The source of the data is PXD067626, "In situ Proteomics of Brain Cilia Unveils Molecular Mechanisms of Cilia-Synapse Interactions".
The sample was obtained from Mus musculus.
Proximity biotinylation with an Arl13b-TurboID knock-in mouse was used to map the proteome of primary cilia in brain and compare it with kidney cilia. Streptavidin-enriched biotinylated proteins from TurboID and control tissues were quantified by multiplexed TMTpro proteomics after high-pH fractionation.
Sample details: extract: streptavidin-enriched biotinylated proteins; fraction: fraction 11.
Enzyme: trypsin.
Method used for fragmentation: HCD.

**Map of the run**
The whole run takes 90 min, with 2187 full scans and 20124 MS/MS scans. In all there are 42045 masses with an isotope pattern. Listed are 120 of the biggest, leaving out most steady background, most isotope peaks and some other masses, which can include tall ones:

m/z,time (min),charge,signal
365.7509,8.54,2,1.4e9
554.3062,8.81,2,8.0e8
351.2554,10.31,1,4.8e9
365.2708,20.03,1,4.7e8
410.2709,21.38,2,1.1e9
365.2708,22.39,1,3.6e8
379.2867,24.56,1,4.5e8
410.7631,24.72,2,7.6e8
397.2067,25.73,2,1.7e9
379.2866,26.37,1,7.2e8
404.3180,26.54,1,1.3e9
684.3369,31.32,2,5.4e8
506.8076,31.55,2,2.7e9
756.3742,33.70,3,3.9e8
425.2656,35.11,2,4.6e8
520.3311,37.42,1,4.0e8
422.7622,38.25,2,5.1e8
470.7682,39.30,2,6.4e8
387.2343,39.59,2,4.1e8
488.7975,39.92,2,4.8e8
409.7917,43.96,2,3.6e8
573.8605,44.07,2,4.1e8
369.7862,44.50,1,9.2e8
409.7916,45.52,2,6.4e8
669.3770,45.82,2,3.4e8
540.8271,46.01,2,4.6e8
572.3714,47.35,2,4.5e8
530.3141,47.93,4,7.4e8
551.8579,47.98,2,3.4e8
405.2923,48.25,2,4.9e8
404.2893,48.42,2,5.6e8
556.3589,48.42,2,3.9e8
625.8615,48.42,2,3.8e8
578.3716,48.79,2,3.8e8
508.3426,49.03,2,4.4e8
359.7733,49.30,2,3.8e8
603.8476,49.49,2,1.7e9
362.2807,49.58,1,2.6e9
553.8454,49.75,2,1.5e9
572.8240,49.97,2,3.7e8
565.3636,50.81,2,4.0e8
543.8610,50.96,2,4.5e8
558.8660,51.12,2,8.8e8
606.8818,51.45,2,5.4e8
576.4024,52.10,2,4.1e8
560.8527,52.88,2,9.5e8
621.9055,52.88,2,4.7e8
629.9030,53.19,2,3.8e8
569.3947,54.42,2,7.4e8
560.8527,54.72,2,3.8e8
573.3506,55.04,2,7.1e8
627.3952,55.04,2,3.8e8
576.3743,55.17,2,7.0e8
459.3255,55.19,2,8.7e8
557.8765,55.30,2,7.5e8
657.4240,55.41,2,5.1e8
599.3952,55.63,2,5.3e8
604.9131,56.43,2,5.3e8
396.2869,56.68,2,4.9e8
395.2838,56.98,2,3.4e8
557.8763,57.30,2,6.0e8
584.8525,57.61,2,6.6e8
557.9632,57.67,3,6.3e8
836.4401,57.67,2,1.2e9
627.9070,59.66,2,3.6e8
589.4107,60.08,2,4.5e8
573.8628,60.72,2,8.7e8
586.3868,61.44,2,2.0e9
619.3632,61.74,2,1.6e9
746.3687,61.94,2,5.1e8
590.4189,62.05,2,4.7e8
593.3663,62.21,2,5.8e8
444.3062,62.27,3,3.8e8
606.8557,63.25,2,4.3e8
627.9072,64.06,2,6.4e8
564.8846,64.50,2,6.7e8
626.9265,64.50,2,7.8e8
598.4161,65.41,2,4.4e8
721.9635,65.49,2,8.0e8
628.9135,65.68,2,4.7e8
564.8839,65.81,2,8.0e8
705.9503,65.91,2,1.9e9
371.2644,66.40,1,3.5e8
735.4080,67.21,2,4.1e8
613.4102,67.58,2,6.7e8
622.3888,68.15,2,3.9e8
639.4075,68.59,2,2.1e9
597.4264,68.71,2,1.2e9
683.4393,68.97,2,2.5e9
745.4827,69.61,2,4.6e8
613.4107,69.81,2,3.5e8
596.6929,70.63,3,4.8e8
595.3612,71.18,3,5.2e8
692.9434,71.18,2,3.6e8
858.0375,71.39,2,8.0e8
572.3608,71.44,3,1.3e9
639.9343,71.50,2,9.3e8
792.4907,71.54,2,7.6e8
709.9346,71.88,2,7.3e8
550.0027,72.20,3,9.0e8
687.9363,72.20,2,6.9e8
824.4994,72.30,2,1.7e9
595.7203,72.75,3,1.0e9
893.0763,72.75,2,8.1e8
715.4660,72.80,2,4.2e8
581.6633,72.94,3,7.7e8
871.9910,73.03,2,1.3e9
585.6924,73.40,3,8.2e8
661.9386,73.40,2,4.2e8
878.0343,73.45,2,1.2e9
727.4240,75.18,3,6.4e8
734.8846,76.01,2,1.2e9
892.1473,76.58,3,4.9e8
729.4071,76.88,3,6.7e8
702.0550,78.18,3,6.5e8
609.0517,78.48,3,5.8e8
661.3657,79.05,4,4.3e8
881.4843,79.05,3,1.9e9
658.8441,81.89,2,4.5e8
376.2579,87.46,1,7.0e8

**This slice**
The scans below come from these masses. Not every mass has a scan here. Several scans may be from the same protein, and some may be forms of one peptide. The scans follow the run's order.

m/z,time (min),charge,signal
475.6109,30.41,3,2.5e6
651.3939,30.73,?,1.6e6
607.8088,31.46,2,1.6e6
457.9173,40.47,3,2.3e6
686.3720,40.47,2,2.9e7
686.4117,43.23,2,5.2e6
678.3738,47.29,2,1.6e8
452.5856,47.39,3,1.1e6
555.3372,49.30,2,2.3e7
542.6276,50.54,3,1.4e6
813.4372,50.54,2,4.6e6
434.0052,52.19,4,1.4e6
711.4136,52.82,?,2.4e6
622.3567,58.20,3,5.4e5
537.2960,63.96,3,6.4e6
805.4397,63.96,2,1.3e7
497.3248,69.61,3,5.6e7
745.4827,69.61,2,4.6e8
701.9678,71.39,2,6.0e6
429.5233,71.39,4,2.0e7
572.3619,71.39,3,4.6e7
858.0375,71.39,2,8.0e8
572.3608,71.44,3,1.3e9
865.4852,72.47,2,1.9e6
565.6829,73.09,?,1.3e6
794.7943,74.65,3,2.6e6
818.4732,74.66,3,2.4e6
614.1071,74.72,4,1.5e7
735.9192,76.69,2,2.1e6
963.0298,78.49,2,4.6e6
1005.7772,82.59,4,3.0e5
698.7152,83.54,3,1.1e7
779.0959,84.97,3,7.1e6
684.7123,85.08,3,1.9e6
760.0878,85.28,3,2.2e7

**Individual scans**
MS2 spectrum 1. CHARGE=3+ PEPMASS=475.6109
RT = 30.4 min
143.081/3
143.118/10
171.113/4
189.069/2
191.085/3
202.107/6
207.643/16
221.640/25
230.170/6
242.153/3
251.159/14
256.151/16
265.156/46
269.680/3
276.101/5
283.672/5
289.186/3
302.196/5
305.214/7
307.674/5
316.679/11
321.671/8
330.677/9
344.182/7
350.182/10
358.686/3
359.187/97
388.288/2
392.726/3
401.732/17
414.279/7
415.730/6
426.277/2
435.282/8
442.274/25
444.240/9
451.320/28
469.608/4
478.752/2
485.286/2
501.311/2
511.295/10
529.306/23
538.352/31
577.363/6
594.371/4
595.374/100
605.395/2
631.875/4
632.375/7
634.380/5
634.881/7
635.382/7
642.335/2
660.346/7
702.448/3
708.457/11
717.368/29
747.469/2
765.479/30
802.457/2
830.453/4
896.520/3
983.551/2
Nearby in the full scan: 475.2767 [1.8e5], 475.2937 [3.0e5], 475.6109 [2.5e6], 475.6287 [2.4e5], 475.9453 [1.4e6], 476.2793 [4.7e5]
Peptide call: (tmtpro)-HSMGLGSK(tmtpro) (high)
Protein: Pyruvate carboxylase, mitochondrial (Pc, Q05920)
Peak annotations: [(143.118, "int GL-CO"), (171.113, "int GL"), (189.069, "int MG"), (221.640, "b1++"), (256.151, "b2-H2O++"), (265.156, "b2++"), (269.680, "y2++"), (276.101, "int SMG"), (289.186, "y3-H2O++"), (305.214, "cleaved tag"), (321.671, "b3-H2O++"), (330.677, "b3++"), (350.182, "b4-H2O++"), (359.187, "b4++"), (414.279, "a1+"), (415.730, "b5++"), (442.274, "b1+"), (444.240, "b6++"), (451.320, "y1+"), (469.608, "prec-H2O+++"), (478.752, "b7-H2O++"), (501.311, "a2+"), (511.295, "b2-H2O+"), (529.306, "b2+"), (538.352, "y2+"), (577.363, "y3-H2O+"), (595.374, "y3+"), (642.335, "b3-H2O+"), (660.346, "b3+"), (708.457, "y4+"), (717.368, "b4+"), (747.469, "y5-H2O+"), (765.479, "y5+"), (802.457, "a5+"), (830.453, "b5+"), (896.520, "y6+"), (983.551, "y7+")]

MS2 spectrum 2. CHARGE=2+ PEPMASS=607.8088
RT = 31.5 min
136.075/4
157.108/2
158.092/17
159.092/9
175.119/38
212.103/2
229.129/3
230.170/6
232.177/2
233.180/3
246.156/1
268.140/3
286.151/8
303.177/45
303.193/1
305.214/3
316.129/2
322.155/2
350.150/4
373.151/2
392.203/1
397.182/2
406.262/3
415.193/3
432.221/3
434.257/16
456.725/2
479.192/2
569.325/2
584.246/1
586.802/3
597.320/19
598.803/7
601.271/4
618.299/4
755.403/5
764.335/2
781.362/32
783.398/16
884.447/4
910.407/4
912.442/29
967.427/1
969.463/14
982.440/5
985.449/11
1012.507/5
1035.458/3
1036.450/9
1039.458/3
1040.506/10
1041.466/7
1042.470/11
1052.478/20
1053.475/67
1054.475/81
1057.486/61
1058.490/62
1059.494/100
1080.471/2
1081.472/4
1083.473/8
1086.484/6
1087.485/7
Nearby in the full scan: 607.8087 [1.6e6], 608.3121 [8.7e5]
Peptide call: (tmtpro)-EYWEGAR (high)
Protein: Pyruvate carboxylase, mitochondrial (Pc, Q05920)
Peak annotations: [(136.075, "Y immonium"), (157.108, "y1-H2O+"), (158.092, "y1-NH3+"), (159.092, "W immonium"), (175.119, "y1+"), (229.129, "y2-NH3+"), (246.156, "y2+"), (286.151, "y3-NH3+"), (303.177, "y3+"), (305.214, "cleaved tag"), (373.151, "int WEG"), (406.262, "a1+"), (415.193, "y4-NH3+"), (432.221, "y4+"), (434.257, "b1+"), (479.192, "int YWE"), (569.325, "a2+"), (597.320, "b2+"), (598.803, "prec-H2O++"), (601.271, "y5-NH3+"), (618.299, "y5+"), (755.403, "a3+"), (764.335, "y6-NH3+"), (781.362, "y6+"), (783.398, "b3+"), (884.447, "a4+"), (912.442, "b4+"), (969.463, "b5+"), (1012.507, "a6+"), (1040.506, "b6+")]

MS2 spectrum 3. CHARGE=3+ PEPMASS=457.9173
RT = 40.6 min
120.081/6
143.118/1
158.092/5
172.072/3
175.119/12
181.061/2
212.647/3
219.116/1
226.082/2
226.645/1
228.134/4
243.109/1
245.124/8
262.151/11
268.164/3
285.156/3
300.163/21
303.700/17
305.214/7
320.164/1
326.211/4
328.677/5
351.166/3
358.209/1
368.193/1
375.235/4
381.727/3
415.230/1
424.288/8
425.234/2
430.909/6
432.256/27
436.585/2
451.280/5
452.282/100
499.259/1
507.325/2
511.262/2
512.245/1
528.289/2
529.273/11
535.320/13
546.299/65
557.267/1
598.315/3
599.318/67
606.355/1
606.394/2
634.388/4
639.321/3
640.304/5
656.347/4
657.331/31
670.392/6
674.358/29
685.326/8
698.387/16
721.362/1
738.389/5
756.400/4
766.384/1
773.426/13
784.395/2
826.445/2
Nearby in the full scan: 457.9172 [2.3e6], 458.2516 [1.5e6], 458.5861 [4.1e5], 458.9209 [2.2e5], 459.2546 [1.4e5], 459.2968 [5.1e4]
Peptide call: (tmtpro)-FM(ox)VQNGLSR (high)
Protein: Pyruvate carboxylase, mitochondrial (Pc, Q05920)
Peak annotations: [(120.081, "F immonium"), (158.092, "y1-NH3+"), (172.072, "int NG"), (175.119, "y1+"), (228.134, "int VQ"), (243.109, "int QN"), (245.124, "y2-NH3+"), (262.151, "y2+"), (285.156, "int NGL"), (305.214, "cleaved tag"), (328.677, "y6-H2O++"), (358.209, "y3-NH3+"), (375.235, "y3+"), (415.230, "y4-NH3+"), (424.288, "a1+"), (432.256, "y4+"), (436.585, "prec-CH4SO+++"), (452.282, "b1+"), (528.289, "y5-H2O+"), (529.273, "y5-NH3+"), (535.320, "b2-CH4SO+"), (546.299, "y5+"), (599.318, "b2+"), (634.388, "b3-CH4SO+"), (656.347, "y6-H2O+"), (657.331, "y6-NH3+"), (670.392, "a3+"), (674.358, "y6+"), (698.387, "b3+"), (756.400, "y7-NH3+"), (773.426, "y7+"), (826.445, "b4+")]

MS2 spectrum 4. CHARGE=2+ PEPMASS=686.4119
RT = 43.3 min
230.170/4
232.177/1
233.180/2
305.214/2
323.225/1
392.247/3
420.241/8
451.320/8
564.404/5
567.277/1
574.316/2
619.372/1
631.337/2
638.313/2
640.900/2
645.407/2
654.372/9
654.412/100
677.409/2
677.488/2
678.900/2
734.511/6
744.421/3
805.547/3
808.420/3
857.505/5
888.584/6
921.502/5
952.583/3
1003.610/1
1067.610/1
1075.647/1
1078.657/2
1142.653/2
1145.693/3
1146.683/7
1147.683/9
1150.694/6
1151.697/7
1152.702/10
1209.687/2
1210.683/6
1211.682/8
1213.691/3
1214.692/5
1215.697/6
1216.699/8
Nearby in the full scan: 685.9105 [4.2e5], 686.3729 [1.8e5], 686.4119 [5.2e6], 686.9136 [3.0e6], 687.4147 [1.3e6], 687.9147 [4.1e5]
Peptide call: (tmtpro)-DM(ox)AGLLK(tmtpro) (high)
Protein: Pyruvate carboxylase, mitochondrial (Pc, Q05920)
Peak annotations: [(305.214, "cleaved tag"), (392.247, "a1+"), (420.241, "b1+"), (451.320, "y1+"), (564.404, "y2+"), (567.277, "b2+"), (574.316, "b3-CH4SO+"), (631.337, "b4-CH4SO+"), (638.313, "b3+"), (654.412, "prec-CH4SO++"), (677.409, "prec-H2O++"), (677.488, "y3+"), (734.511, "y4+"), (744.421, "b5-CH4SO+"), (805.547, "y5+"), (808.420, "b5+"), (857.505, "b6-CH4SO+"), (888.584, "y6-CH4SO+"), (921.502, "b6+"), (952.583, "y6+")]

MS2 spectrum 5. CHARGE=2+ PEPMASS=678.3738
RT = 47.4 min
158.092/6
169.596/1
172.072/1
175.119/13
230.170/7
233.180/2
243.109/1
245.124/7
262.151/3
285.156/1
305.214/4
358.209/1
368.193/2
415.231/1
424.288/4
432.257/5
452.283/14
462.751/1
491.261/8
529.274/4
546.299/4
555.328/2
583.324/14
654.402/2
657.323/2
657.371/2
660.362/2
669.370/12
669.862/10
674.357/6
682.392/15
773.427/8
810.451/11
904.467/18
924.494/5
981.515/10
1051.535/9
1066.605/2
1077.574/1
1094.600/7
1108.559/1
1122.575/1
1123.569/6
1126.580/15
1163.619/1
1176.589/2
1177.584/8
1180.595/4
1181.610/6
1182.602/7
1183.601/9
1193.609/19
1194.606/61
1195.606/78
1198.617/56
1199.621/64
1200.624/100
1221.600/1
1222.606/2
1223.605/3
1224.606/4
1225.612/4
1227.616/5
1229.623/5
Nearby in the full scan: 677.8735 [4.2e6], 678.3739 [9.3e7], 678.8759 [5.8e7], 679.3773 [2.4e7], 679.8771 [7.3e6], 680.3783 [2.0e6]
Relative to scan 3, the neutral mass is about 16.00 Da lighter. Recurring here: scan 3's b1+, y1+, y2+, y4+, y5+, y6+ and y7+. Shifted by that mass: scan 3's b2+ to 583.324, b3+ to 682.392, b4+ to 810.451.
Peptide call: (tmtpro)-FMVQNGLSR (high)
Protein: Pyruvate carboxylase, mitochondrial (Pc, Q05920)
Peak annotations: [(158.092, "y1-NH3+"), (175.119, "y1+"), (245.124, "y2-NH3+"), (262.151, "y2+"), (285.156, "int NGL"), (305.214, "cleaved tag"), (358.209, "y3-NH3+"), (415.231, "y4-NH3+"), (424.288, "a1+"), (432.257, "y4+"), (452.283, "b1+"), (529.274, "y5-NH3+"), (546.299, "y5+"), (555.328, "a2+"), (583.324, "b2+"), (654.402, "a3+"), (669.370, "prec-H2O++"), (669.862, "prec-NH3++"), (674.357, "y6+"), (682.392, "b3+"), (773.427, "y7+"), (810.451, "b4+"), (904.467, "y8+"), (924.494, "b5+"), (981.515, "b6+"), (1066.605, "a7+"), (1077.574, "b7-NH3+"), (1094.600, "b7+"), (1163.619, "b8-H2O+")]

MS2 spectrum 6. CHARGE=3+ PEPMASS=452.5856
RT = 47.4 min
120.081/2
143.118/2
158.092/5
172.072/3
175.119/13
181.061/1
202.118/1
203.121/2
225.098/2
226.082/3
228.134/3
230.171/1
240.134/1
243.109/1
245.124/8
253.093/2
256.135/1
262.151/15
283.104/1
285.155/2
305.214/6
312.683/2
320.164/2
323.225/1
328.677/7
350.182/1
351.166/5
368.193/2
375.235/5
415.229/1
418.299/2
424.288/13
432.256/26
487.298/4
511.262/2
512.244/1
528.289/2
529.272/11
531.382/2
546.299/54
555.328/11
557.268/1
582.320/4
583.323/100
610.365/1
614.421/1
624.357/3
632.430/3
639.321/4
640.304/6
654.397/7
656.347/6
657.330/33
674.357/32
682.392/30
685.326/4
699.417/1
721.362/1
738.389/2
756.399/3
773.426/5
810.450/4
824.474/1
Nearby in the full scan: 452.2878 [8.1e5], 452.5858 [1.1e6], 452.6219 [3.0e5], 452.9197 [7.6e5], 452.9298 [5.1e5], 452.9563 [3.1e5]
Same neutral mass as scan 5, at another charge and at about the same time. Shared peaks include that scan's b3+, b4+, y1+, y2+, y4+, y5+, y6+ and y7+.
Peptide call: (tmtpro)-FMVQNGLSR (high)
Protein: Pyruvate carboxylase, mitochondrial (Pc, Q05920)
Peak annotations: [(120.081, "F immonium"), (158.092, "y1-NH3+"), (172.072, "int NG"), (175.119, "y1+"), (228.134, "int VQ"), (243.109, "int QN"), (245.124, "y2-NH3+"), (262.151, "y2+"), (285.155, "int NGL"), (305.214, "cleaved tag"), (328.677, "y6-H2O++"), (375.235, "y3+"), (415.229, "y4-NH3+"), (424.288, "a1+"), (432.256, "y4+"), (528.289, "y5-H2O+"), (529.272, "y5-NH3+"), (546.299, "y5+"), (555.328, "a2+"), (583.323, "b2+"), (654.397, "a3+"), (656.347, "y6-H2O+"), (657.330, "y6-NH3+"), (674.357, "y6+"), (682.392, "b3+"), (756.399, "y7-NH3+"), (773.426, "y7+"), (810.450, "b4+")]

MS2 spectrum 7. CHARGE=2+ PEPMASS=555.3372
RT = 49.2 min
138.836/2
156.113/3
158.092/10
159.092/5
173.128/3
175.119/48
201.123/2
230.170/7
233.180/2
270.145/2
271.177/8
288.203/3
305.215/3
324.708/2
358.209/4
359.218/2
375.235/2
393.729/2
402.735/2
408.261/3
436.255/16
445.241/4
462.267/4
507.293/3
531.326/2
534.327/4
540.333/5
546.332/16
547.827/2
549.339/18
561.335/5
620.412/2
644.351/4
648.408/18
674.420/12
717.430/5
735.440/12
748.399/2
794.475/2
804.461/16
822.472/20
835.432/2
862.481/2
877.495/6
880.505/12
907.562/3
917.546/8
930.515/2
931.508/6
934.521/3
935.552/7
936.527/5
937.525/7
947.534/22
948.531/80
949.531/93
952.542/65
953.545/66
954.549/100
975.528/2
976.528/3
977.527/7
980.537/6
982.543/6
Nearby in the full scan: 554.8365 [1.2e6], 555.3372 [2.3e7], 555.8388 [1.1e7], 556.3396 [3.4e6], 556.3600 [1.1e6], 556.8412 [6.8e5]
Peptide call: (tmtpro)-MLVSSLR (high)
Protein: Pyruvate carboxylase, mitochondrial (Pc, Q05920)
Peak annotations: [(158.092, "y1-NH3+"), (175.119, "y1+"), (271.177, "y2-NH3+"), (288.203, "y2+"), (305.215, "cleaved tag"), (358.209, "y3-NH3+"), (375.235, "y3+"), (408.261, "a1+"), (436.255, "b1+"), (445.241, "y4-NH3+"), (462.267, "y4+"), (531.326, "b2-H2O+"), (546.332, "prec-H2O++"), (549.339, "b2+"), (561.335, "y5+"), (620.412, "a3+"), (648.408, "b3+"), (674.420, "y6+"), (717.430, "b4-H2O+"), (735.440, "b4+"), (794.475, "a5+"), (804.461, "b5-H2O+"), (822.472, "b5+"), (907.562, "a6+"), (917.546, "b6-H2O+"), (935.552, "b6+")]

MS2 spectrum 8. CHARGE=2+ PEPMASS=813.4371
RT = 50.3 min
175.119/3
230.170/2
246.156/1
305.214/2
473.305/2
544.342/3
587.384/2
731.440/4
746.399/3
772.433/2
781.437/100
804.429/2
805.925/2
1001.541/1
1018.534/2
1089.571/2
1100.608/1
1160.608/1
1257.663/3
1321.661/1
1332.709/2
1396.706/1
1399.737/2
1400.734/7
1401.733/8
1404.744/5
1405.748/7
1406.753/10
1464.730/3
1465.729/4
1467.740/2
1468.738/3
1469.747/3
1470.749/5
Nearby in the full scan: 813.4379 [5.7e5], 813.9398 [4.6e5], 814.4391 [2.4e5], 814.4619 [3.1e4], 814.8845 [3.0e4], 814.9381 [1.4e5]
Peptide call: (tmtpro)-PAAC(cam)TM(ox)LVSSLR (low)
Protein: Pyruvate carboxylase, mitochondrial (Pc, Q05920), if the peptide is right
Peak annotations: [(175.119, "y1+"), (305.214, "cleaved tag"), (473.305, "b2+"), (544.342, "b3+"), (781.437, "prec-CH4SO++"), (804.429, "prec-H2O++"), (1001.541, "b7-CH4SO+"), (1018.534, "y9-CH4SO+"), (1089.571, "y10-CH4SO+"), (1100.608, "b8-CH4SO+"), (1160.608, "y11-CH4SO+")]

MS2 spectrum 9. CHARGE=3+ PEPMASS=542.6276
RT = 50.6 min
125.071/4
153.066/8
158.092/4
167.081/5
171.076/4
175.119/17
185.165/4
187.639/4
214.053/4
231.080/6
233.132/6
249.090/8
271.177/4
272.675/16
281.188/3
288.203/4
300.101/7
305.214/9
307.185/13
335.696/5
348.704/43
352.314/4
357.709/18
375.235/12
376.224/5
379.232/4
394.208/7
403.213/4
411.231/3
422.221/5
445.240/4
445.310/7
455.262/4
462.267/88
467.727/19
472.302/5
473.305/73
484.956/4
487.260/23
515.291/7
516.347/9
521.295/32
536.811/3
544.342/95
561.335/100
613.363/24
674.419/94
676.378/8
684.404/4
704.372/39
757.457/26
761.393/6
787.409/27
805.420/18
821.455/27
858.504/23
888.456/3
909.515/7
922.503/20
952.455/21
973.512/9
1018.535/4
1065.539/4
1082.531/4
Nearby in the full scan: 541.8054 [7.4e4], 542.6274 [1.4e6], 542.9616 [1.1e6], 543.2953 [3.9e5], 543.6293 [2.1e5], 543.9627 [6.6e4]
Relative to scan 7, this peptide measures about 516.20 Da heavier. Shared peaks include scan 7's y1+, y2+, y3+, y4+, y5+ and y6+. Moved by the same mass: that scan's b1+ to 952.455 (b6+ here), b2+ to 1065.539 (b7+ here).
Peptide call: (tmtpro)-PAAC(cam)TM(ox)LVSSLR (high)
Protein: Pyruvate carboxylase, mitochondrial (Pc, Q05920)
Peak annotations: [(158.092, "y1-NH3+"), (175.119, "y1+"), (231.080, "int TM(ox)-H2O"), (249.090, "int TM(ox)"), (271.177, "y2-NH3+"), (288.203, "y2+"), (305.214, "cleaved tag"), (375.235, "y3+"), (379.232, "y7-CH4SO++"), (411.231, "y7++"), (445.240, "y4-NH3+"), (445.310, "a2+"), (462.267, "y4+"), (473.305, "b2+"), (516.347, "a3+"), (521.295, "prec-CH4SO+++"), (544.342, "b3+"), (561.335, "y5+"), (674.419, "y6+"), (676.378, "a4+"), (704.372, "b4+"), (757.457, "y7-CH4SO+"), (787.409, "b5-H2O+"), (805.420, "b5+"), (821.455, "y7+"), (858.504, "y8-CH4SO+"), (888.456, "b6-CH4SO+"), (922.503, "y8+"), (952.455, "b6+"), (1018.535, "y9-CH4SO+"), (1065.539, "b7+"), (1082.531, "y9+")]

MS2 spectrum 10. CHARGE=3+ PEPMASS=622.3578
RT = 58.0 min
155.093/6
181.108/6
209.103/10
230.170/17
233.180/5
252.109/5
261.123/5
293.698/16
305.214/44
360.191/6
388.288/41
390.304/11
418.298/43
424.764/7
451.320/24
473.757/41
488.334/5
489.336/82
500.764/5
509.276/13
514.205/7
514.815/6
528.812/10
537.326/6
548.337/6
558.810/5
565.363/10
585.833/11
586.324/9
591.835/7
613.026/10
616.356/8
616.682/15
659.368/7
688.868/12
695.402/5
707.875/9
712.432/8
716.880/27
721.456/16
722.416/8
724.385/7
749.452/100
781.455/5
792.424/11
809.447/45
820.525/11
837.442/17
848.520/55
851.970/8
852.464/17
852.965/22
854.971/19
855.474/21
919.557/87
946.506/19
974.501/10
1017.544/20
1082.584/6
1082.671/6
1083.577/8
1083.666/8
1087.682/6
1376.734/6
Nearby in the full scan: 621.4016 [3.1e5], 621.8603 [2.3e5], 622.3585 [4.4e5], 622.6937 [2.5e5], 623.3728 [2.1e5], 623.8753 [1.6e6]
Peptide call: (tmtpro)-IAPYVAHN(-nh3)FNK(tmtpro) (low) or (tmtpro)-IAPYVAHNFN(-nh3)K(tmtpro) (very low)
The site of the modification is ambiguous.
Protein: Pyruvate carboxylase, mitochondrial (Pc, Q05920), if the peptide is right
Peak annotations under the best match: [(181.108, "int AH-CO"), (209.103, "int AH"), (261.123, "int PY"), (305.214, "cleaved tag"), (360.191, "int PYV"), (390.304, "a1+"), (418.298, "b1+"), (451.320, "y1+"), (473.757, "y5++"), (489.336, "b2+"), (500.764, "y6-NH3++"), (509.276, "y6++"), (528.812, "b7++"), (548.337, "y2-NH3+"), (558.810, "y7++"), (565.363, "y2+"), (616.356, "prec-H2O+++"), (616.682, "prec-NH3+++"), (688.868, "y9++"), (695.402, "y3-NH3+"), (707.875, "b10++"), (712.432, "y3+"), (721.456, "a4+"), (724.385, "y10++"), (749.452, "b4+"), (792.424, "y4-NH3+"), (809.447, "y4+"), (820.525, "a5+"), (848.520, "b5+"), (919.557, "b6+"), (946.506, "y5+"), (1017.544, "y6+"), (1376.734, "y9+")]

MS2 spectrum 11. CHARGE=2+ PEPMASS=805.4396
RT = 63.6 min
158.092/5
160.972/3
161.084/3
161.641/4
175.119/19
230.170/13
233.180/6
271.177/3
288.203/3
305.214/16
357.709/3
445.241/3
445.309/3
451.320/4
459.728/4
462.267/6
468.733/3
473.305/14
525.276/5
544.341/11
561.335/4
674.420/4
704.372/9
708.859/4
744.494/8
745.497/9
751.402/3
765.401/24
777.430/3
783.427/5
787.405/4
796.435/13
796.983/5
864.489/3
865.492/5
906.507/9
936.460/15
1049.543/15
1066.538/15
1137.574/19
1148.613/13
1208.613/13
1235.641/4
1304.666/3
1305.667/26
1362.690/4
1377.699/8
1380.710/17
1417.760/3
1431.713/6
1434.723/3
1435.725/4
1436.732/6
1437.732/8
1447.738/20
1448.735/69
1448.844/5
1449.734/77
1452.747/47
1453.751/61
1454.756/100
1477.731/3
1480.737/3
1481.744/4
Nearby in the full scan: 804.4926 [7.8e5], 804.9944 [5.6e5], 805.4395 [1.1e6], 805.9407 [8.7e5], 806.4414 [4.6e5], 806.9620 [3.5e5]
Compared with scan 9, this peptide measures about 16.00 Da lighter. Recurring here: that scan's b2+, b3+, b4+, y1+, y2+, y4+, y5+ and y6+. Shifted by that mass: that scan's b6+ to 936.460, b7+ to 1049.543, y8+ to 906.507, y9+ to 1066.538.
Peptide call: (tmtpro)-PAAC(cam)TMLVSSLR (high)
Protein: Pyruvate carboxylase, mitochondrial (Pc, Q05920)
Peak annotations: [(158.092, "y1-NH3+"), (175.119, "y1+"), (271.177, "y2-NH3+"), (288.203, "y2+"), (305.214, "cleaved tag"), (445.241, "y4-NH3+"), (445.309, "a2+"), (462.267, "y4+"), (473.305, "b2+"), (544.341, "b3+"), (561.335, "y5+"), (674.420, "y6+"), (704.372, "b4+"), (787.405, "b5-H2O+"), (796.435, "prec-H2O++"), (906.507, "y8+"), (936.460, "b6+"), (1049.543, "b7+"), (1066.538, "y9+"), (1137.574, "y10+"), (1148.613, "b8+"), (1208.613, "y11+"), (1235.641, "b9+"), (1304.666, "b10-H2O+"), (1417.760, "b11-H2O+")]

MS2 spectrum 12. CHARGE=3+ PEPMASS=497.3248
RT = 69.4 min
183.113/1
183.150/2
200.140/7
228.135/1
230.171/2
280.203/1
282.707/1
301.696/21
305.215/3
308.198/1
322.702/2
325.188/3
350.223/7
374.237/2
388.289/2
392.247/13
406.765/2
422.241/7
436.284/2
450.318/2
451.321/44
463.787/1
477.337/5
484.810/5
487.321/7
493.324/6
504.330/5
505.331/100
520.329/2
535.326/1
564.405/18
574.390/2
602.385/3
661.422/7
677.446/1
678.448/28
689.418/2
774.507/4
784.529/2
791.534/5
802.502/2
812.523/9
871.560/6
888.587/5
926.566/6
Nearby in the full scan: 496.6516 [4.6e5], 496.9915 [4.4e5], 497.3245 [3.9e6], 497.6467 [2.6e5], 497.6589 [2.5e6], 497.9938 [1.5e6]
Peptide call: (tmtpro)-SLPPLNLK(tmtpro) (high)
Protein: Pyruvate carboxylase, mitochondrial (Pc, Q05920)
Peak annotations: [(200.140, "int LN-CO"), (228.135, "int LN"), (282.707, "y2++"), (305.215, "cleaved tag"), (308.198, "int LPP"), (325.188, "int PLN"), (392.247, "b1+"), (422.241, "int PPLN"), (436.284, "y5-NH3++"), (451.321, "y1+"), (477.337, "a2+"), (484.810, "y6-NH3++"), (487.321, "b2-H2O+"), (493.324, "y6++"), (505.331, "b2+"), (535.326, "int PPLNL"), (564.405, "y2+"), (574.390, "a3+"), (602.385, "b3+"), (661.422, "y3-NH3+"), (678.448, "y3+"), (774.507, "y4-NH3+"), (784.529, "a5+"), (791.534, "y4+"), (812.523, "b5+"), (871.560, "y5-NH3+"), (888.587, "y5+"), (926.566, "b6+")]

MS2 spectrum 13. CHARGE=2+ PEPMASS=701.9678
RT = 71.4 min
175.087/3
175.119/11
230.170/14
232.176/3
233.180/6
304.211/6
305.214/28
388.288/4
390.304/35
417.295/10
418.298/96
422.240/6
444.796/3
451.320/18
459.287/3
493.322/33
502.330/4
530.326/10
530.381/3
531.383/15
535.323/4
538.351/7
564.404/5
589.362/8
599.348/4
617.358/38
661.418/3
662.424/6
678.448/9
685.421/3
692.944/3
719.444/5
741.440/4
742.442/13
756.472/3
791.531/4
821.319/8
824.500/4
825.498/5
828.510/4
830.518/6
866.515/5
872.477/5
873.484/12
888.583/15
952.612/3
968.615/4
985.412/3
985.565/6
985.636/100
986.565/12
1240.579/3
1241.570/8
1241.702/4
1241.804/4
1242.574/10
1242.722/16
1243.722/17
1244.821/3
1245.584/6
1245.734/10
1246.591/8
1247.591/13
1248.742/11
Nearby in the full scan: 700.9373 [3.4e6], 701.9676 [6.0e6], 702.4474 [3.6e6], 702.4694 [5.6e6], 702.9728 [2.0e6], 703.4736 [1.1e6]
Relative to scan 12, the neutral mass is about 87.03 Da lighter. Recurring here: that scan's y1+, y2+, y3+, y4+, y5+ and y6++. Moved by the same mass: scan 12's b2+ to 418.298 (b1+ here).
Peptide call: (tmtpro)-LPPLNLK(tmtpro) (high)
Protein: Pyruvate carboxylase, mitochondrial (Pc, Q05920)
Peak annotations: [(305.214, "cleaved tag"), (390.304, "a1+"), (418.298, "b1+"), (422.240, "int PPLN"), (444.796, "y5++"), (451.320, "y1+"), (493.322, "y6++"), (535.323, "int PPLNL"), (564.404, "y2+"), (661.418, "y3-NH3+"), (678.448, "y3+"), (791.531, "y4+"), (888.583, "y5+"), (952.612, "b6+"), (968.615, "y6-NH3+"), (985.636, "y6+")]

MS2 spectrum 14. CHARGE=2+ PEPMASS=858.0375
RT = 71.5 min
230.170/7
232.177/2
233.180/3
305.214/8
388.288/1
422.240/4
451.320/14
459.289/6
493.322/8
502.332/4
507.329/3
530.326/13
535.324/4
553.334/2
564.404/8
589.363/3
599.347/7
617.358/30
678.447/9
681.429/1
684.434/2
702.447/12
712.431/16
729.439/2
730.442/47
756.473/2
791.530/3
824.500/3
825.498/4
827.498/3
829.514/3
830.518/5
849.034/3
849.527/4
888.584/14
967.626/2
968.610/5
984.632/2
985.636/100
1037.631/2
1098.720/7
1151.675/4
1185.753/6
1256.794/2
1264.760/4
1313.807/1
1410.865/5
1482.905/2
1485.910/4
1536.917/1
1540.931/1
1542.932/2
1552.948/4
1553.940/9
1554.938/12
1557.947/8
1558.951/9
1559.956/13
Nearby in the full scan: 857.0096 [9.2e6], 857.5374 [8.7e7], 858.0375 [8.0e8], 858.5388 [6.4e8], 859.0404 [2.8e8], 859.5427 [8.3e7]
Relative to scan 12, the neutral mass is about 225.11 Da heavier. Shared peaks include that scan's y1+, y2+, y3+, y4+, y5+ and y6++. Shifted by that mass: that scan's b1+ to 617.358 (b4+ here), b2+ to 730.442 (b5+ here), b3+ to 827.498 (b6+ here), b5+ to 1037.631 (b8+ here), b6+ to 1151.675 (b9+ here).
Peptide call: (tmtpro)-PGASLPPLNLK(tmtpro) (high)
Protein: Pyruvate carboxylase, mitochondrial (Pc, Q05920)
Peak annotations: [(305.214, "cleaved tag"), (422.240, "int PPLN"), (451.320, "y1+"), (459.289, "b2+"), (493.322, "y6++"), (502.332, "a3+"), (530.326, "b3+"), (535.324, "int PPLNL"), (564.404, "y2+"), (589.363, "a4+"), (599.347, "b4-H2O+"), (617.358, "b4+"), (678.447, "y3+"), (702.447, "a5+"), (712.431, "b5-H2O+"), (730.442, "b5+"), (791.530, "y4+"), (827.498, "b6+"), (849.034, "prec-H2O++"), (849.527, "prec-NH3++"), (888.584, "y5+"), (968.610, "y6-NH3+"), (985.636, "y6+"), (1037.631, "b8+"), (1098.720, "y7+"), (1151.675, "b9+"), (1185.753, "y8+"), (1256.794, "y9+"), (1264.760, "b10+"), (1313.807, "y10+")]

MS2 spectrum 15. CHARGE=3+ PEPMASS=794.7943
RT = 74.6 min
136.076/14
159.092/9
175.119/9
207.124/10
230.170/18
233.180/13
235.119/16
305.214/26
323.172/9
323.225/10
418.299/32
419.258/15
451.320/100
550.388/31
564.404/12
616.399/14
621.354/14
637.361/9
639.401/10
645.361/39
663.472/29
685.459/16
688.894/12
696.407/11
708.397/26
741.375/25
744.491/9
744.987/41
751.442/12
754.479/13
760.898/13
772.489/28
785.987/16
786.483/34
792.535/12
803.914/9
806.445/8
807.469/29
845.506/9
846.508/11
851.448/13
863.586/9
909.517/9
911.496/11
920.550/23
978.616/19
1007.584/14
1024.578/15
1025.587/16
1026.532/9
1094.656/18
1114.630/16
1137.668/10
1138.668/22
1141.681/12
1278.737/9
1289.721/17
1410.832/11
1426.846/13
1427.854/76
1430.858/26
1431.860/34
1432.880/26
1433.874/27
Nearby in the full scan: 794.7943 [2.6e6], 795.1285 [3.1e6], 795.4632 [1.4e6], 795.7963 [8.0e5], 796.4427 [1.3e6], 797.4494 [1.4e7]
Peptide call: (tmtpro)-FQGAVISPHYDSLLVK(tmtpro) (high)
Protein: Pyruvate carboxylase, mitochondrial (Pc, Q05920)
Peak annotations: [(136.076, "Y immonium"), (305.214, "cleaved tag"), (451.320, "y1+"), (550.388, "y2+"), (621.354, "b9++"), (637.361, "b3+"), (663.472, "y3+"), (708.397, "b4+"), (803.914, "b12++"), (807.469, "b5+"), (851.448, "b13-H2O++"), (863.586, "y5+"), (920.550, "b6+"), (978.616, "y6+"), (1007.584, "b7+"), (1141.681, "y7+"), (1278.737, "y8+")]

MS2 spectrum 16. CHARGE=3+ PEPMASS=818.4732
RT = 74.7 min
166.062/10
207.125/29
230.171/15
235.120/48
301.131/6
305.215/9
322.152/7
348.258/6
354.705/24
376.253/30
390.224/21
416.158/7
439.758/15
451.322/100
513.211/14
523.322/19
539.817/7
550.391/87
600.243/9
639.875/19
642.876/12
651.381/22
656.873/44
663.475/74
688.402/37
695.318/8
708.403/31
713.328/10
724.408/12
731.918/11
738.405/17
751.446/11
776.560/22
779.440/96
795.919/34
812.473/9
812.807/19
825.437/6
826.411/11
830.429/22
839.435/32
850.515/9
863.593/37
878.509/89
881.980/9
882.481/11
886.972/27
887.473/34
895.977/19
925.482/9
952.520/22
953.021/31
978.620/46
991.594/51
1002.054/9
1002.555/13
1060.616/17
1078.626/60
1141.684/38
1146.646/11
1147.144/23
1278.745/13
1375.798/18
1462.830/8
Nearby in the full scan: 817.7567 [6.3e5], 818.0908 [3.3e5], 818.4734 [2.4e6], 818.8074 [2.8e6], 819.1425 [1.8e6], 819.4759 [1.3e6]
Relative to scan 15, the neutral mass is about 71.04 Da heavier. Shared peaks include scan 15's y1+, y2+, y3+, y5+, y6+, y7+ and y8+. Shifted by that mass: scan 15's b3+ to 708.403 (b4+ here), b4+ to 779.440 (b5+ here), b5+ to 878.509 (b6+ here), b6+ to 991.594 (b7+ here), b7+ to 1078.626 (b8+ here).
Peptide call: (tmtpro)-AFQGAVISPHYDSLLVK(tmtpro) (high)
Protein: Pyruvate carboxylase, mitochondrial (Pc, Q05920)
Peak annotations: [(207.125, "int PH-CO"), (235.120, "int PH"), (301.131, "int HY"), (305.215, "cleaved tag"), (322.152, "int SPH"), (348.258, "a1+"), (376.253, "b1+"), (416.158, "int HYD"), (451.322, "y1+"), (513.211, "int PHYD"), (523.322, "b2+"), (550.391, "y2+"), (600.243, "int PHYDS"), (639.875, "y8++"), (651.381, "b3+"), (656.873, "b10++"), (663.475, "y3+"), (688.402, "y9++"), (708.403, "b4+"), (713.328, "int PHYDSL"), (731.918, "y10++"), (738.405, "b11++"), (751.446, "a5+"), (776.560, "y4+"), (779.440, "b5+"), (795.919, "b12++"), (812.473, "prec-H2O+++"), (812.807, "prec-NH3+++"), (830.429, "b13-H2O++"), (839.435, "b13++"), (850.515, "a6+"), (863.593, "y5+"), (878.509, "b6+"), (886.972, "b14-H2O++"), (887.473, "b14-H2O++ iso1"), (895.977, "b14++"), (952.520, "b15++"), (953.021, "b15++ iso1"), (978.620, "y6+"), (991.594, "b7+"), (1002.054, "b16++"), (1002.555, "b16++ iso1"), (1060.616, "b8-H2O+"), (1078.626, "b8+"), (1141.684, "y7+"), (1278.745, "y8+"), (1375.798, "y9+"), (1462.830, "y10+")]

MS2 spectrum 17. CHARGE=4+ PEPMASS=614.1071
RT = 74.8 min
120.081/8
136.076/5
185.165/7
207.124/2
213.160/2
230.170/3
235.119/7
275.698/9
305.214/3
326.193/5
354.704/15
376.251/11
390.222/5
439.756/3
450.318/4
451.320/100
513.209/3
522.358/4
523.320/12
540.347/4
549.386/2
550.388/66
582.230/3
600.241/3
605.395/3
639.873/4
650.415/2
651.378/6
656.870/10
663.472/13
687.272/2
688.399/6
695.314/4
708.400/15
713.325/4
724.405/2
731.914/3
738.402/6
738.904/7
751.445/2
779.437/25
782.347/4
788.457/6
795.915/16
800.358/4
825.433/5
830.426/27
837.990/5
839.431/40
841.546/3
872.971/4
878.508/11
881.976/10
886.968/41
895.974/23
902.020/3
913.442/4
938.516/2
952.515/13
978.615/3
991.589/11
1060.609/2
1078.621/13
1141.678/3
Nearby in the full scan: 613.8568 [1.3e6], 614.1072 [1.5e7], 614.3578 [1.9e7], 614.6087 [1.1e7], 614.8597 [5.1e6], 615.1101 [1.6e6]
The same neutral mass as scan 16, at another charge and at about the same time. Shared peaks include that scan's y1+, y2+, y3+, y6+, y7+, y8++, y9++ and y10++.
Peptide call: (tmtpro)-AFQGAVISPHYDSLLVK(tmtpro) (high)
Protein: Pyruvate carboxylase, mitochondrial (Pc, Q05920)
Peak annotations: [(120.081, "F immonium"), (136.076, "Y immonium"), (185.165, "int VI-CO"), (207.124, "int PH-CO"), (213.160, "int VI"), (235.119, "int PH"), (275.698, "y2++"), (305.214, "cleaved tag"), (376.251, "b1+"), (451.320, "y1+"), (513.209, "int PHYD"), (523.320, "b2+"), (550.388, "y2+"), (600.241, "int PHYDS"), (639.873, "y8++"), (651.378, "b3+"), (656.870, "b10++"), (663.472, "y3+"), (688.399, "y9++"), (708.400, "b4+"), (713.325, "int PHYDSL"), (731.914, "y10++"), (738.402, "b11++"), (738.904, "b11++ iso1"), (751.445, "a5+"), (779.437, "b5+"), (788.457, "y11++"), (795.915, "b12++"), (830.426, "b13-H2O++"), (837.990, "y12++"), (839.431, "b13++"), (878.508, "b6+"), (886.968, "b14-H2O++"), (895.974, "b14++"), (902.020, "y14++"), (952.515, "b15++"), (978.615, "y6+"), (991.589, "b7+"), (1060.609, "b8-H2O+"), (1078.621, "b8+"), (1141.678, "y7+")]

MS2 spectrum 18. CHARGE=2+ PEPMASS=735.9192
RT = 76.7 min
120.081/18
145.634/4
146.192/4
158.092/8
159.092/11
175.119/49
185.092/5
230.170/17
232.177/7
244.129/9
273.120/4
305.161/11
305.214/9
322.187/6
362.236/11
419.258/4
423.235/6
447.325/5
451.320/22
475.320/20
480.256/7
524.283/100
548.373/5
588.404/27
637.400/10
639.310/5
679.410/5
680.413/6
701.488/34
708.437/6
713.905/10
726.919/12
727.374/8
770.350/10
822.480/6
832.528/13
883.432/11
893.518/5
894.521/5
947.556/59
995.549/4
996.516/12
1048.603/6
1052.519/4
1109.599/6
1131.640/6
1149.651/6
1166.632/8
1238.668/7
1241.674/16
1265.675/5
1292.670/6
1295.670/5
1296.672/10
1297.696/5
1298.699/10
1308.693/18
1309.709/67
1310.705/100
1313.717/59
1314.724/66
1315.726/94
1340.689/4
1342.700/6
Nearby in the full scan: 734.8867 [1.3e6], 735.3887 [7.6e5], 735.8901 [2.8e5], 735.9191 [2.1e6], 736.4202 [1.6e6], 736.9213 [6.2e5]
Peptide call: (tmtpro)-GLLLMDTTFR (high)
Protein: Pyruvate carboxylase, mitochondrial (Pc, Q05920)
Peak annotations: [(120.081, "F immonium"), (158.092, "y1-NH3+"), (175.119, "y1+"), (305.161, "y2-NH3+"), (305.214, "cleaved tag"), (322.187, "y2+"), (362.236, "b1+"), (423.235, "y3+"), (447.325, "a2+"), (475.320, "b2+"), (524.283, "y4+"), (588.404, "b3+"), (639.310, "y5+"), (701.488, "b4+"), (726.919, "prec-H2O++"), (770.350, "y6+"), (832.528, "b5+"), (883.432, "y7+"), (947.556, "b6+"), (996.516, "y8+"), (1048.603, "b7+"), (1109.599, "y9+"), (1131.640, "b8-H2O+"), (1149.651, "b8+")]

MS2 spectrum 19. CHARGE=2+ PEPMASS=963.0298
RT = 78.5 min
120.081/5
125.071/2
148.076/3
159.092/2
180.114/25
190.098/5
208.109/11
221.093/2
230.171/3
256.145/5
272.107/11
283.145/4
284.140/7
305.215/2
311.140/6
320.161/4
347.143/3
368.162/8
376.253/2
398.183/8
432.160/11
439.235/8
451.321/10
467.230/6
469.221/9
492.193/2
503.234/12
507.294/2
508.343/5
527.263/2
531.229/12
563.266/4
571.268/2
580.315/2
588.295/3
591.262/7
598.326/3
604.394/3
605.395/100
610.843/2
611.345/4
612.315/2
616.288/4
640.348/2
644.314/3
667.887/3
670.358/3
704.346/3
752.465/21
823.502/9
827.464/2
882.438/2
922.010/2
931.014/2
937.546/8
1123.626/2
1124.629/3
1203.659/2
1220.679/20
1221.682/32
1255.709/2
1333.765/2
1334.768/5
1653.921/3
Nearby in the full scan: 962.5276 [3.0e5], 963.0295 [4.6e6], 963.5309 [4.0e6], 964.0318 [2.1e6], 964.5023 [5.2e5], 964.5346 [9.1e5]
Peptide call: (tmtpro)-AMYPDVFAQFK(tmtpro) (low)
Protein: Pyruvate carboxylase, mitochondrial (Pc, Q05920), if the peptide is right
Peak annotations: [(120.081, "F immonium"), (305.215, "cleaved tag"), (376.253, "b1+"), (451.321, "y1+"), (507.294, "b2+"), (670.358, "b3+"), (882.438, "b5+"), (1255.709, "y8+")]

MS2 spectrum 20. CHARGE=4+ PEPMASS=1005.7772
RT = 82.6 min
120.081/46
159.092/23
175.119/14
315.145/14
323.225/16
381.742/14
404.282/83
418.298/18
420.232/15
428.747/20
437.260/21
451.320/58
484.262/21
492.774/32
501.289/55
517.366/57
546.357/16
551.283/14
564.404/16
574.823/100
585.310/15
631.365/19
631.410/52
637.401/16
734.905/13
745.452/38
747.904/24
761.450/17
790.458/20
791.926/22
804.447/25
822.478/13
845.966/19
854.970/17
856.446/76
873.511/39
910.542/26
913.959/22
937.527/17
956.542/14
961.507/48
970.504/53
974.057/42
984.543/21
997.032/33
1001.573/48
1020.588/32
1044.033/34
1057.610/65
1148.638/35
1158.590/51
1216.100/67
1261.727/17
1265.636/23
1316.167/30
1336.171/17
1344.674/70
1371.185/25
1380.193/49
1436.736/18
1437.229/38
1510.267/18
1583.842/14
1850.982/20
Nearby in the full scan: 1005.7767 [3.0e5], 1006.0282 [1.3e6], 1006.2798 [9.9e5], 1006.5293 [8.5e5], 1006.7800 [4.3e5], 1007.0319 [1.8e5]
Peptide call: (tmtpro)-VLNNQQFLAGTVDTQFIDENPELFQLRPAQNR (high)
Protein: Pyruvate carboxylase, mitochondrial (Pc, Q05920)
Peak annotations: [(120.081, "F immonium"), (175.119, "y1+"), (404.282, "b1+"), (517.366, "b2+"), (585.310, "y5+"), (631.410, "b3+"), (734.905, "y12++"), (745.452, "b4+"), (791.926, "y13++"), (856.446, "y14++"), (873.511, "b5+"), (913.959, "y15++"), (970.504, "y16++"), (984.543, "b6-NH3+"), (1001.573, "b6+"), (1044.033, "y17++"), (1148.638, "b7+"), (1158.590, "y19++"), (1216.100, "y20++"), (1261.727, "b8+"), (1265.636, "y21++"), (1316.167, "y22++"), (1344.674, "y23++"), (1371.185, "y24-H2O++"), (1380.193, "y24++"), (1436.736, "y25++"), (1437.229, "y25++ iso1"), (1510.267, "y26++")]

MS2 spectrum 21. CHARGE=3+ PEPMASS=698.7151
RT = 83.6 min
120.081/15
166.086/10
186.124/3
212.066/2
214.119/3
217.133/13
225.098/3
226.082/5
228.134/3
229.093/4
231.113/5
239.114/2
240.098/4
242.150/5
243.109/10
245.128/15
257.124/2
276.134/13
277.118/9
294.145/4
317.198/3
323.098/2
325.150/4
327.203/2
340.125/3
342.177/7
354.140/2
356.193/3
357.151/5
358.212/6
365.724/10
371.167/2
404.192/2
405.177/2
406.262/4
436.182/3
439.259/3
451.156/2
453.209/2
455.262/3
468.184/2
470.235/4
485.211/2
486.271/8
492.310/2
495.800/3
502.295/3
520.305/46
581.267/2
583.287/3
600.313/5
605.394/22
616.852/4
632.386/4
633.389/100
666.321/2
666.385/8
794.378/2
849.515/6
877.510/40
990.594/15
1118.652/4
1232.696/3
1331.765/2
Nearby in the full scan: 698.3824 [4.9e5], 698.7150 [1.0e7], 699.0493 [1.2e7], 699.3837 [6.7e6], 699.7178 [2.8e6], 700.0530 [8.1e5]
Peptide call: (tmtpro)-TNIPFLQNVLNNQQF (high)
Protein: Pyruvate carboxylase, mitochondrial (Pc, Q05920)
Peak annotations: [(120.081, "F immonium"), (166.086, "y1+"), (186.124, "int NV-CO"), (214.119, "int NV"), (217.133, "int PF-CO"), (228.134, "int NI"), (229.093, "int NN"), (242.150, "int LQ"), (243.109, "int QN"), (245.128, "int PF"), (257.124, "int QQ"), (276.134, "y2-H2O+"), (277.118, "y2-NH3+"), (294.145, "y2+"), (327.203, "int NVL"), (342.177, "int QNV"), (356.193, "int LQN"), (357.151, "int NNQ"), (358.212, "int IPF"), (371.167, "int NQQ"), (404.192, "y3-H2O+"), (405.177, "y3-NH3+"), (406.262, "b1+"), (455.262, "int LQNV"), (470.235, "int LNNQ"), (485.211, "int NNQQ"), (486.271, "int PFLQ"), (492.310, "a2+"), (502.295, "b2-H2O+"), (520.305, "b2+"), (600.313, "int PFLQN"), (605.394, "a3+"), (633.389, "b3+"), (849.515, "a5+"), (877.510, "b5+"), (990.594, "b6+"), (1118.652, "b7+"), (1232.696, "b8+"), (1331.765, "b9+")]

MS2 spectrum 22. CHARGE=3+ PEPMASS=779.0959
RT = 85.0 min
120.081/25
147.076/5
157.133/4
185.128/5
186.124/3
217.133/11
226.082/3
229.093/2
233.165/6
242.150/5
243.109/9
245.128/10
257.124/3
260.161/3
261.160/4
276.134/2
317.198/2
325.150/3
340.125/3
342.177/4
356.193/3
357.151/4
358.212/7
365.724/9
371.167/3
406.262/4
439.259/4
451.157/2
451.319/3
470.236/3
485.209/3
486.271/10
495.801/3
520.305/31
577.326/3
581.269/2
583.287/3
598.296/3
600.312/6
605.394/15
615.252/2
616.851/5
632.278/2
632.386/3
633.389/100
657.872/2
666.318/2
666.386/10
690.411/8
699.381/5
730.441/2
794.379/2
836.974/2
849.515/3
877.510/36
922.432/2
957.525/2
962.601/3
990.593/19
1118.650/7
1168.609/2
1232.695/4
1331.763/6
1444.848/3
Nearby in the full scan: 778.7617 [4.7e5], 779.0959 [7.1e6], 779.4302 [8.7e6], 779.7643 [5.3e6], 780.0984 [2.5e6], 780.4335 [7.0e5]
Against scan 21, this peptide measures about 241.14 Da heavier. Recurring here: that scan's b1+, b2+, b3+, b5+, b6+, b7+, b8+ and b9+.
Peptide call: (tmtpro)-TNIPFLQNVLNNQQFLAG (high)
Protein: Pyruvate carboxylase, mitochondrial (Pc, Q05920)
Peak annotations: [(120.081, "F immonium"), (147.076, "y2+"), (157.133, "int LA-CO"), (185.128, "int LA"), (217.133, "int PF-CO"), (229.093, "int NN"), (233.165, "int FL-CO"), (242.150, "y3-H2O+"), (243.109, "int QN"), (245.128, "int PF"), (257.124, "int QQ"), (260.161, "y3+"), (261.160, "int FL"), (276.134, "int QF"), (342.177, "int QNV"), (356.193, "int LQN"), (357.151, "int NNQ"), (358.212, "int IPF"), (371.167, "int NQQ"), (406.262, "b1+"), (470.236, "int LNNQ"), (485.209, "int NNQQ"), (486.271, "int PFLQ"), (520.305, "b2+"), (600.312, "int PFLQN"), (605.394, "a3+"), (633.389, "b3+"), (699.381, "int PFLQNV"), (730.441, "b4+"), (849.515, "a5+"), (877.510, "b5+"), (962.601, "a6+"), (990.593, "b6+"), (1118.650, "b7+"), (1232.695, "b8+"), (1331.763, "b9+"), (1444.848, "b10+")]

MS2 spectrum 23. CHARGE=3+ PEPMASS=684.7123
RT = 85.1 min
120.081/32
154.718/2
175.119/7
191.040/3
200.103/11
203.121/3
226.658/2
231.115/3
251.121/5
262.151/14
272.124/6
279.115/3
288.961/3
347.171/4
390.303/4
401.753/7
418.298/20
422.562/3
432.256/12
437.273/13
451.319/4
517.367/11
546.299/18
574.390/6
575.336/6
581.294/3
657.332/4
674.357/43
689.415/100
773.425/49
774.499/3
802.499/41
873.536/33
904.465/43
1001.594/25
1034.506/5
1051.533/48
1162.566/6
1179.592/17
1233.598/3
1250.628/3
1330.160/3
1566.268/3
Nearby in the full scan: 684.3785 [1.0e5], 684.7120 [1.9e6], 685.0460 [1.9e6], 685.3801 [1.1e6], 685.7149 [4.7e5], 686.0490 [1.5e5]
Compared with scan 6, this peptide measures about 696.38 Da heavier. The peaks in common include that scan's y1+, y2+, y4+, y5+, y6+ and y7+.
Peptide call: (tmtpro)-IVGDLAQFMVQNGLSR (high)
Protein: Pyruvate carboxylase, mitochondrial (Pc, Q05920)
Peak annotations: [(120.081, "F immonium"), (175.119, "y1+"), (200.103, "int AQ"), (203.121, "int MV-CO"), (231.115, "int MV"), (251.121, "int FM-CO"), (262.151, "y2+"), (272.124, "int VGD"), (279.115, "int FM"), (347.171, "int AQF"), (390.303, "a1+"), (418.298, "b1+"), (432.256, "y4+"), (517.367, "b2+"), (546.299, "y5+"), (574.390, "b3+"), (581.294, "y10-H2O++"), (657.332, "y6-NH3+"), (674.357, "y6+"), (689.415, "b4+"), (773.425, "y7+"), (774.499, "a5+"), (802.499, "b5+"), (873.536, "b6+"), (904.465, "y8+"), (1001.594, "b7+"), (1034.506, "y9-NH3+"), (1051.533, "y9+"), (1162.566, "y10-NH3+"), (1179.592, "y10+"), (1233.598, "y11-NH3+"), (1250.628, "y11+")]

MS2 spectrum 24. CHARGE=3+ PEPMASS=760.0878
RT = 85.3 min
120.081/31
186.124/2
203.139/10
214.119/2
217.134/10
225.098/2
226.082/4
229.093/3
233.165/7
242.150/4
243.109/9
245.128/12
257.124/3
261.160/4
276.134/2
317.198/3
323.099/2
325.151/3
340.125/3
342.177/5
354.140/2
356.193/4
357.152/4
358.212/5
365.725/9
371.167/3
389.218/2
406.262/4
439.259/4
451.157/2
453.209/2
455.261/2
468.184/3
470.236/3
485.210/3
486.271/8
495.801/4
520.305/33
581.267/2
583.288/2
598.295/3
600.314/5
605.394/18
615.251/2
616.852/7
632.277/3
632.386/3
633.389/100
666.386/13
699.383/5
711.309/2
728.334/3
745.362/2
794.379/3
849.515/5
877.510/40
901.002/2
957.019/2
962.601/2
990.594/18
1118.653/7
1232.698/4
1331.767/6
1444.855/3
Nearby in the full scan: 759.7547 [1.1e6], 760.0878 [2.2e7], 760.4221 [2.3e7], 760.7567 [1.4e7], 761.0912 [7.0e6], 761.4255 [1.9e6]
Relative to scan 22, the neutral mass is about 57.02 Da lighter. Shared peaks include scan 22's b2+, b3+, b5+, b6+, b7+, b8+, b9+ and b10+. Shifted by that mass: scan 22's y3+ to 203.139 (y2+ here).
Peptide call: (tmtpro)-TNIPFLQNVLNNQQFLA (high)
Protein: Pyruvate carboxylase, mitochondrial (Pc, Q05920)
Peak annotations: [(120.081, "F immonium"), (186.124, "int NV-CO"), (203.139, "y2+"), (214.119, "int NV"), (217.134, "int PF-CO"), (229.093, "int NN"), (233.165, "int FL-CO"), (242.150, "int LQ"), (243.109, "int QN"), (245.128, "int PF"), (257.124, "int QQ"), (261.160, "int FL"), (276.134, "int QF"), (342.177, "int QNV"), (356.193, "int LQN"), (357.152, "int NNQ"), (358.212, "int IPF"), (371.167, "int NQQ"), (389.218, "int FLQ"), (406.262, "b1+"), (455.261, "int LQNV"), (470.236, "int LNNQ"), (485.210, "int NNQQ"), (486.271, "int PFLQ"), (520.305, "b2+"), (600.314, "int PFLQN"), (605.394, "a3+"), (633.389, "b3+"), (699.383, "int PFLQNV"), (849.515, "a5+"), (877.510, "b5+"), (962.601, "a6+"), (990.594, "b6+"), (1118.653, "b7+"), (1232.698, "b8+"), (1331.767, "b9+"), (1444.855, "b10+")]

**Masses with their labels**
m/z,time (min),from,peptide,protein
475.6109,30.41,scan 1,(tmtpro)-HSMGLGSK(tmtpro),Pc
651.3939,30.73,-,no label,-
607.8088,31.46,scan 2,(tmtpro)-EYWEGAR,Pc
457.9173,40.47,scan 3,(tmtpro)-FM(ox)VQNGLSR,Pc
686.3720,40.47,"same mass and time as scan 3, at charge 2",(tmtpro)-FM(ox)VQNGLSR,Pc
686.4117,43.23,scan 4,(tmtpro)-DM(ox)AGLLK(tmtpro),Pc
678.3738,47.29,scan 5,(tmtpro)-FMVQNGLSR,Pc
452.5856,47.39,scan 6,(tmtpro)-FMVQNGLSR,Pc
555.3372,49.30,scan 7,(tmtpro)-MLVSSLR,Pc
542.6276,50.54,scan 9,(tmtpro)-PAAC(cam)TM(ox)LVSSLR,Pc
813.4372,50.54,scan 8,(tmtpro)-PAAC(cam)TM(ox)LVSSLR (uncertain),"Pc, if the peptide is right"
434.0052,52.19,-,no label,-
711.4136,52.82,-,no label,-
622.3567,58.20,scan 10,(tmtpro)-IAPYVAHN(-nh3)FNK(tmtpro) (uncertain),"Pc, if the peptide is right"
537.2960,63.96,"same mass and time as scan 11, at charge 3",(tmtpro)-PAAC(cam)TMLVSSLR,Pc
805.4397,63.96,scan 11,(tmtpro)-PAAC(cam)TMLVSSLR,Pc
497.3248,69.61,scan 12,(tmtpro)-SLPPLNLK(tmtpro),Pc
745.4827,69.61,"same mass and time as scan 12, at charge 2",(tmtpro)-SLPPLNLK(tmtpro),Pc
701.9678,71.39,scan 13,(tmtpro)-LPPLNLK(tmtpro),Pc
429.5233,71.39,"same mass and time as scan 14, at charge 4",(tmtpro)-PGASLPPLNLK(tmtpro),Pc
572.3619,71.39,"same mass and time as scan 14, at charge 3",(tmtpro)-PGASLPPLNLK(tmtpro),Pc
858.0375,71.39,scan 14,(tmtpro)-PGASLPPLNLK(tmtpro),Pc
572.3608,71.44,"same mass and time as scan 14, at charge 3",(tmtpro)-PGASLPPLNLK(tmtpro),Pc
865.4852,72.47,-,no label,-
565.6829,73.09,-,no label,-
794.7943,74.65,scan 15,(tmtpro)-FQGAVISPHYDSLLVK(tmtpro),Pc
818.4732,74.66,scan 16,(tmtpro)-AFQGAVISPHYDSLLVK(tmtpro),Pc
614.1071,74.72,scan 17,(tmtpro)-AFQGAVISPHYDSLLVK(tmtpro),Pc
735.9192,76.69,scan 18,(tmtpro)-GLLLMDTTFR,Pc
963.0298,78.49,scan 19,(tmtpro)-AMYPDVFAQFK(tmtpro) (only a guess),"Pc, if the peptide is right"
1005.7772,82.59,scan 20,(tmtpro)-VLNNQQFLAGTVDTQFIDENPELFQLRPAQNR,Pc
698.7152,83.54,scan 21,(tmtpro)-TNIPFLQNVLNNQQF,Pc
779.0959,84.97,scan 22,(tmtpro)-TNIPFLQNVLNNQQFLAG,Pc
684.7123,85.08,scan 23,(tmtpro)-IVGDLAQFMVQNGLSR,Pc
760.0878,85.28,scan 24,(tmtpro)-TNIPFLQNVLNNQQFLA,Pc

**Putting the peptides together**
- Scans 1, 2, 3, 4, 5, 6, 7, 9, 11, 12, 13, 14, 15, 16, 17, 18, 20, 21, 22, 23 and 24: 17 peptides of Pyruvate carboxylase, mitochondrial (Pc, Q05920). These scans cover residues 412-428, 457-496, 562-571, 742-760, 836-842, 879-886, 913-928 and 978-988 of its 1178 residues. Scans 8, 10 and 19 may belong here too.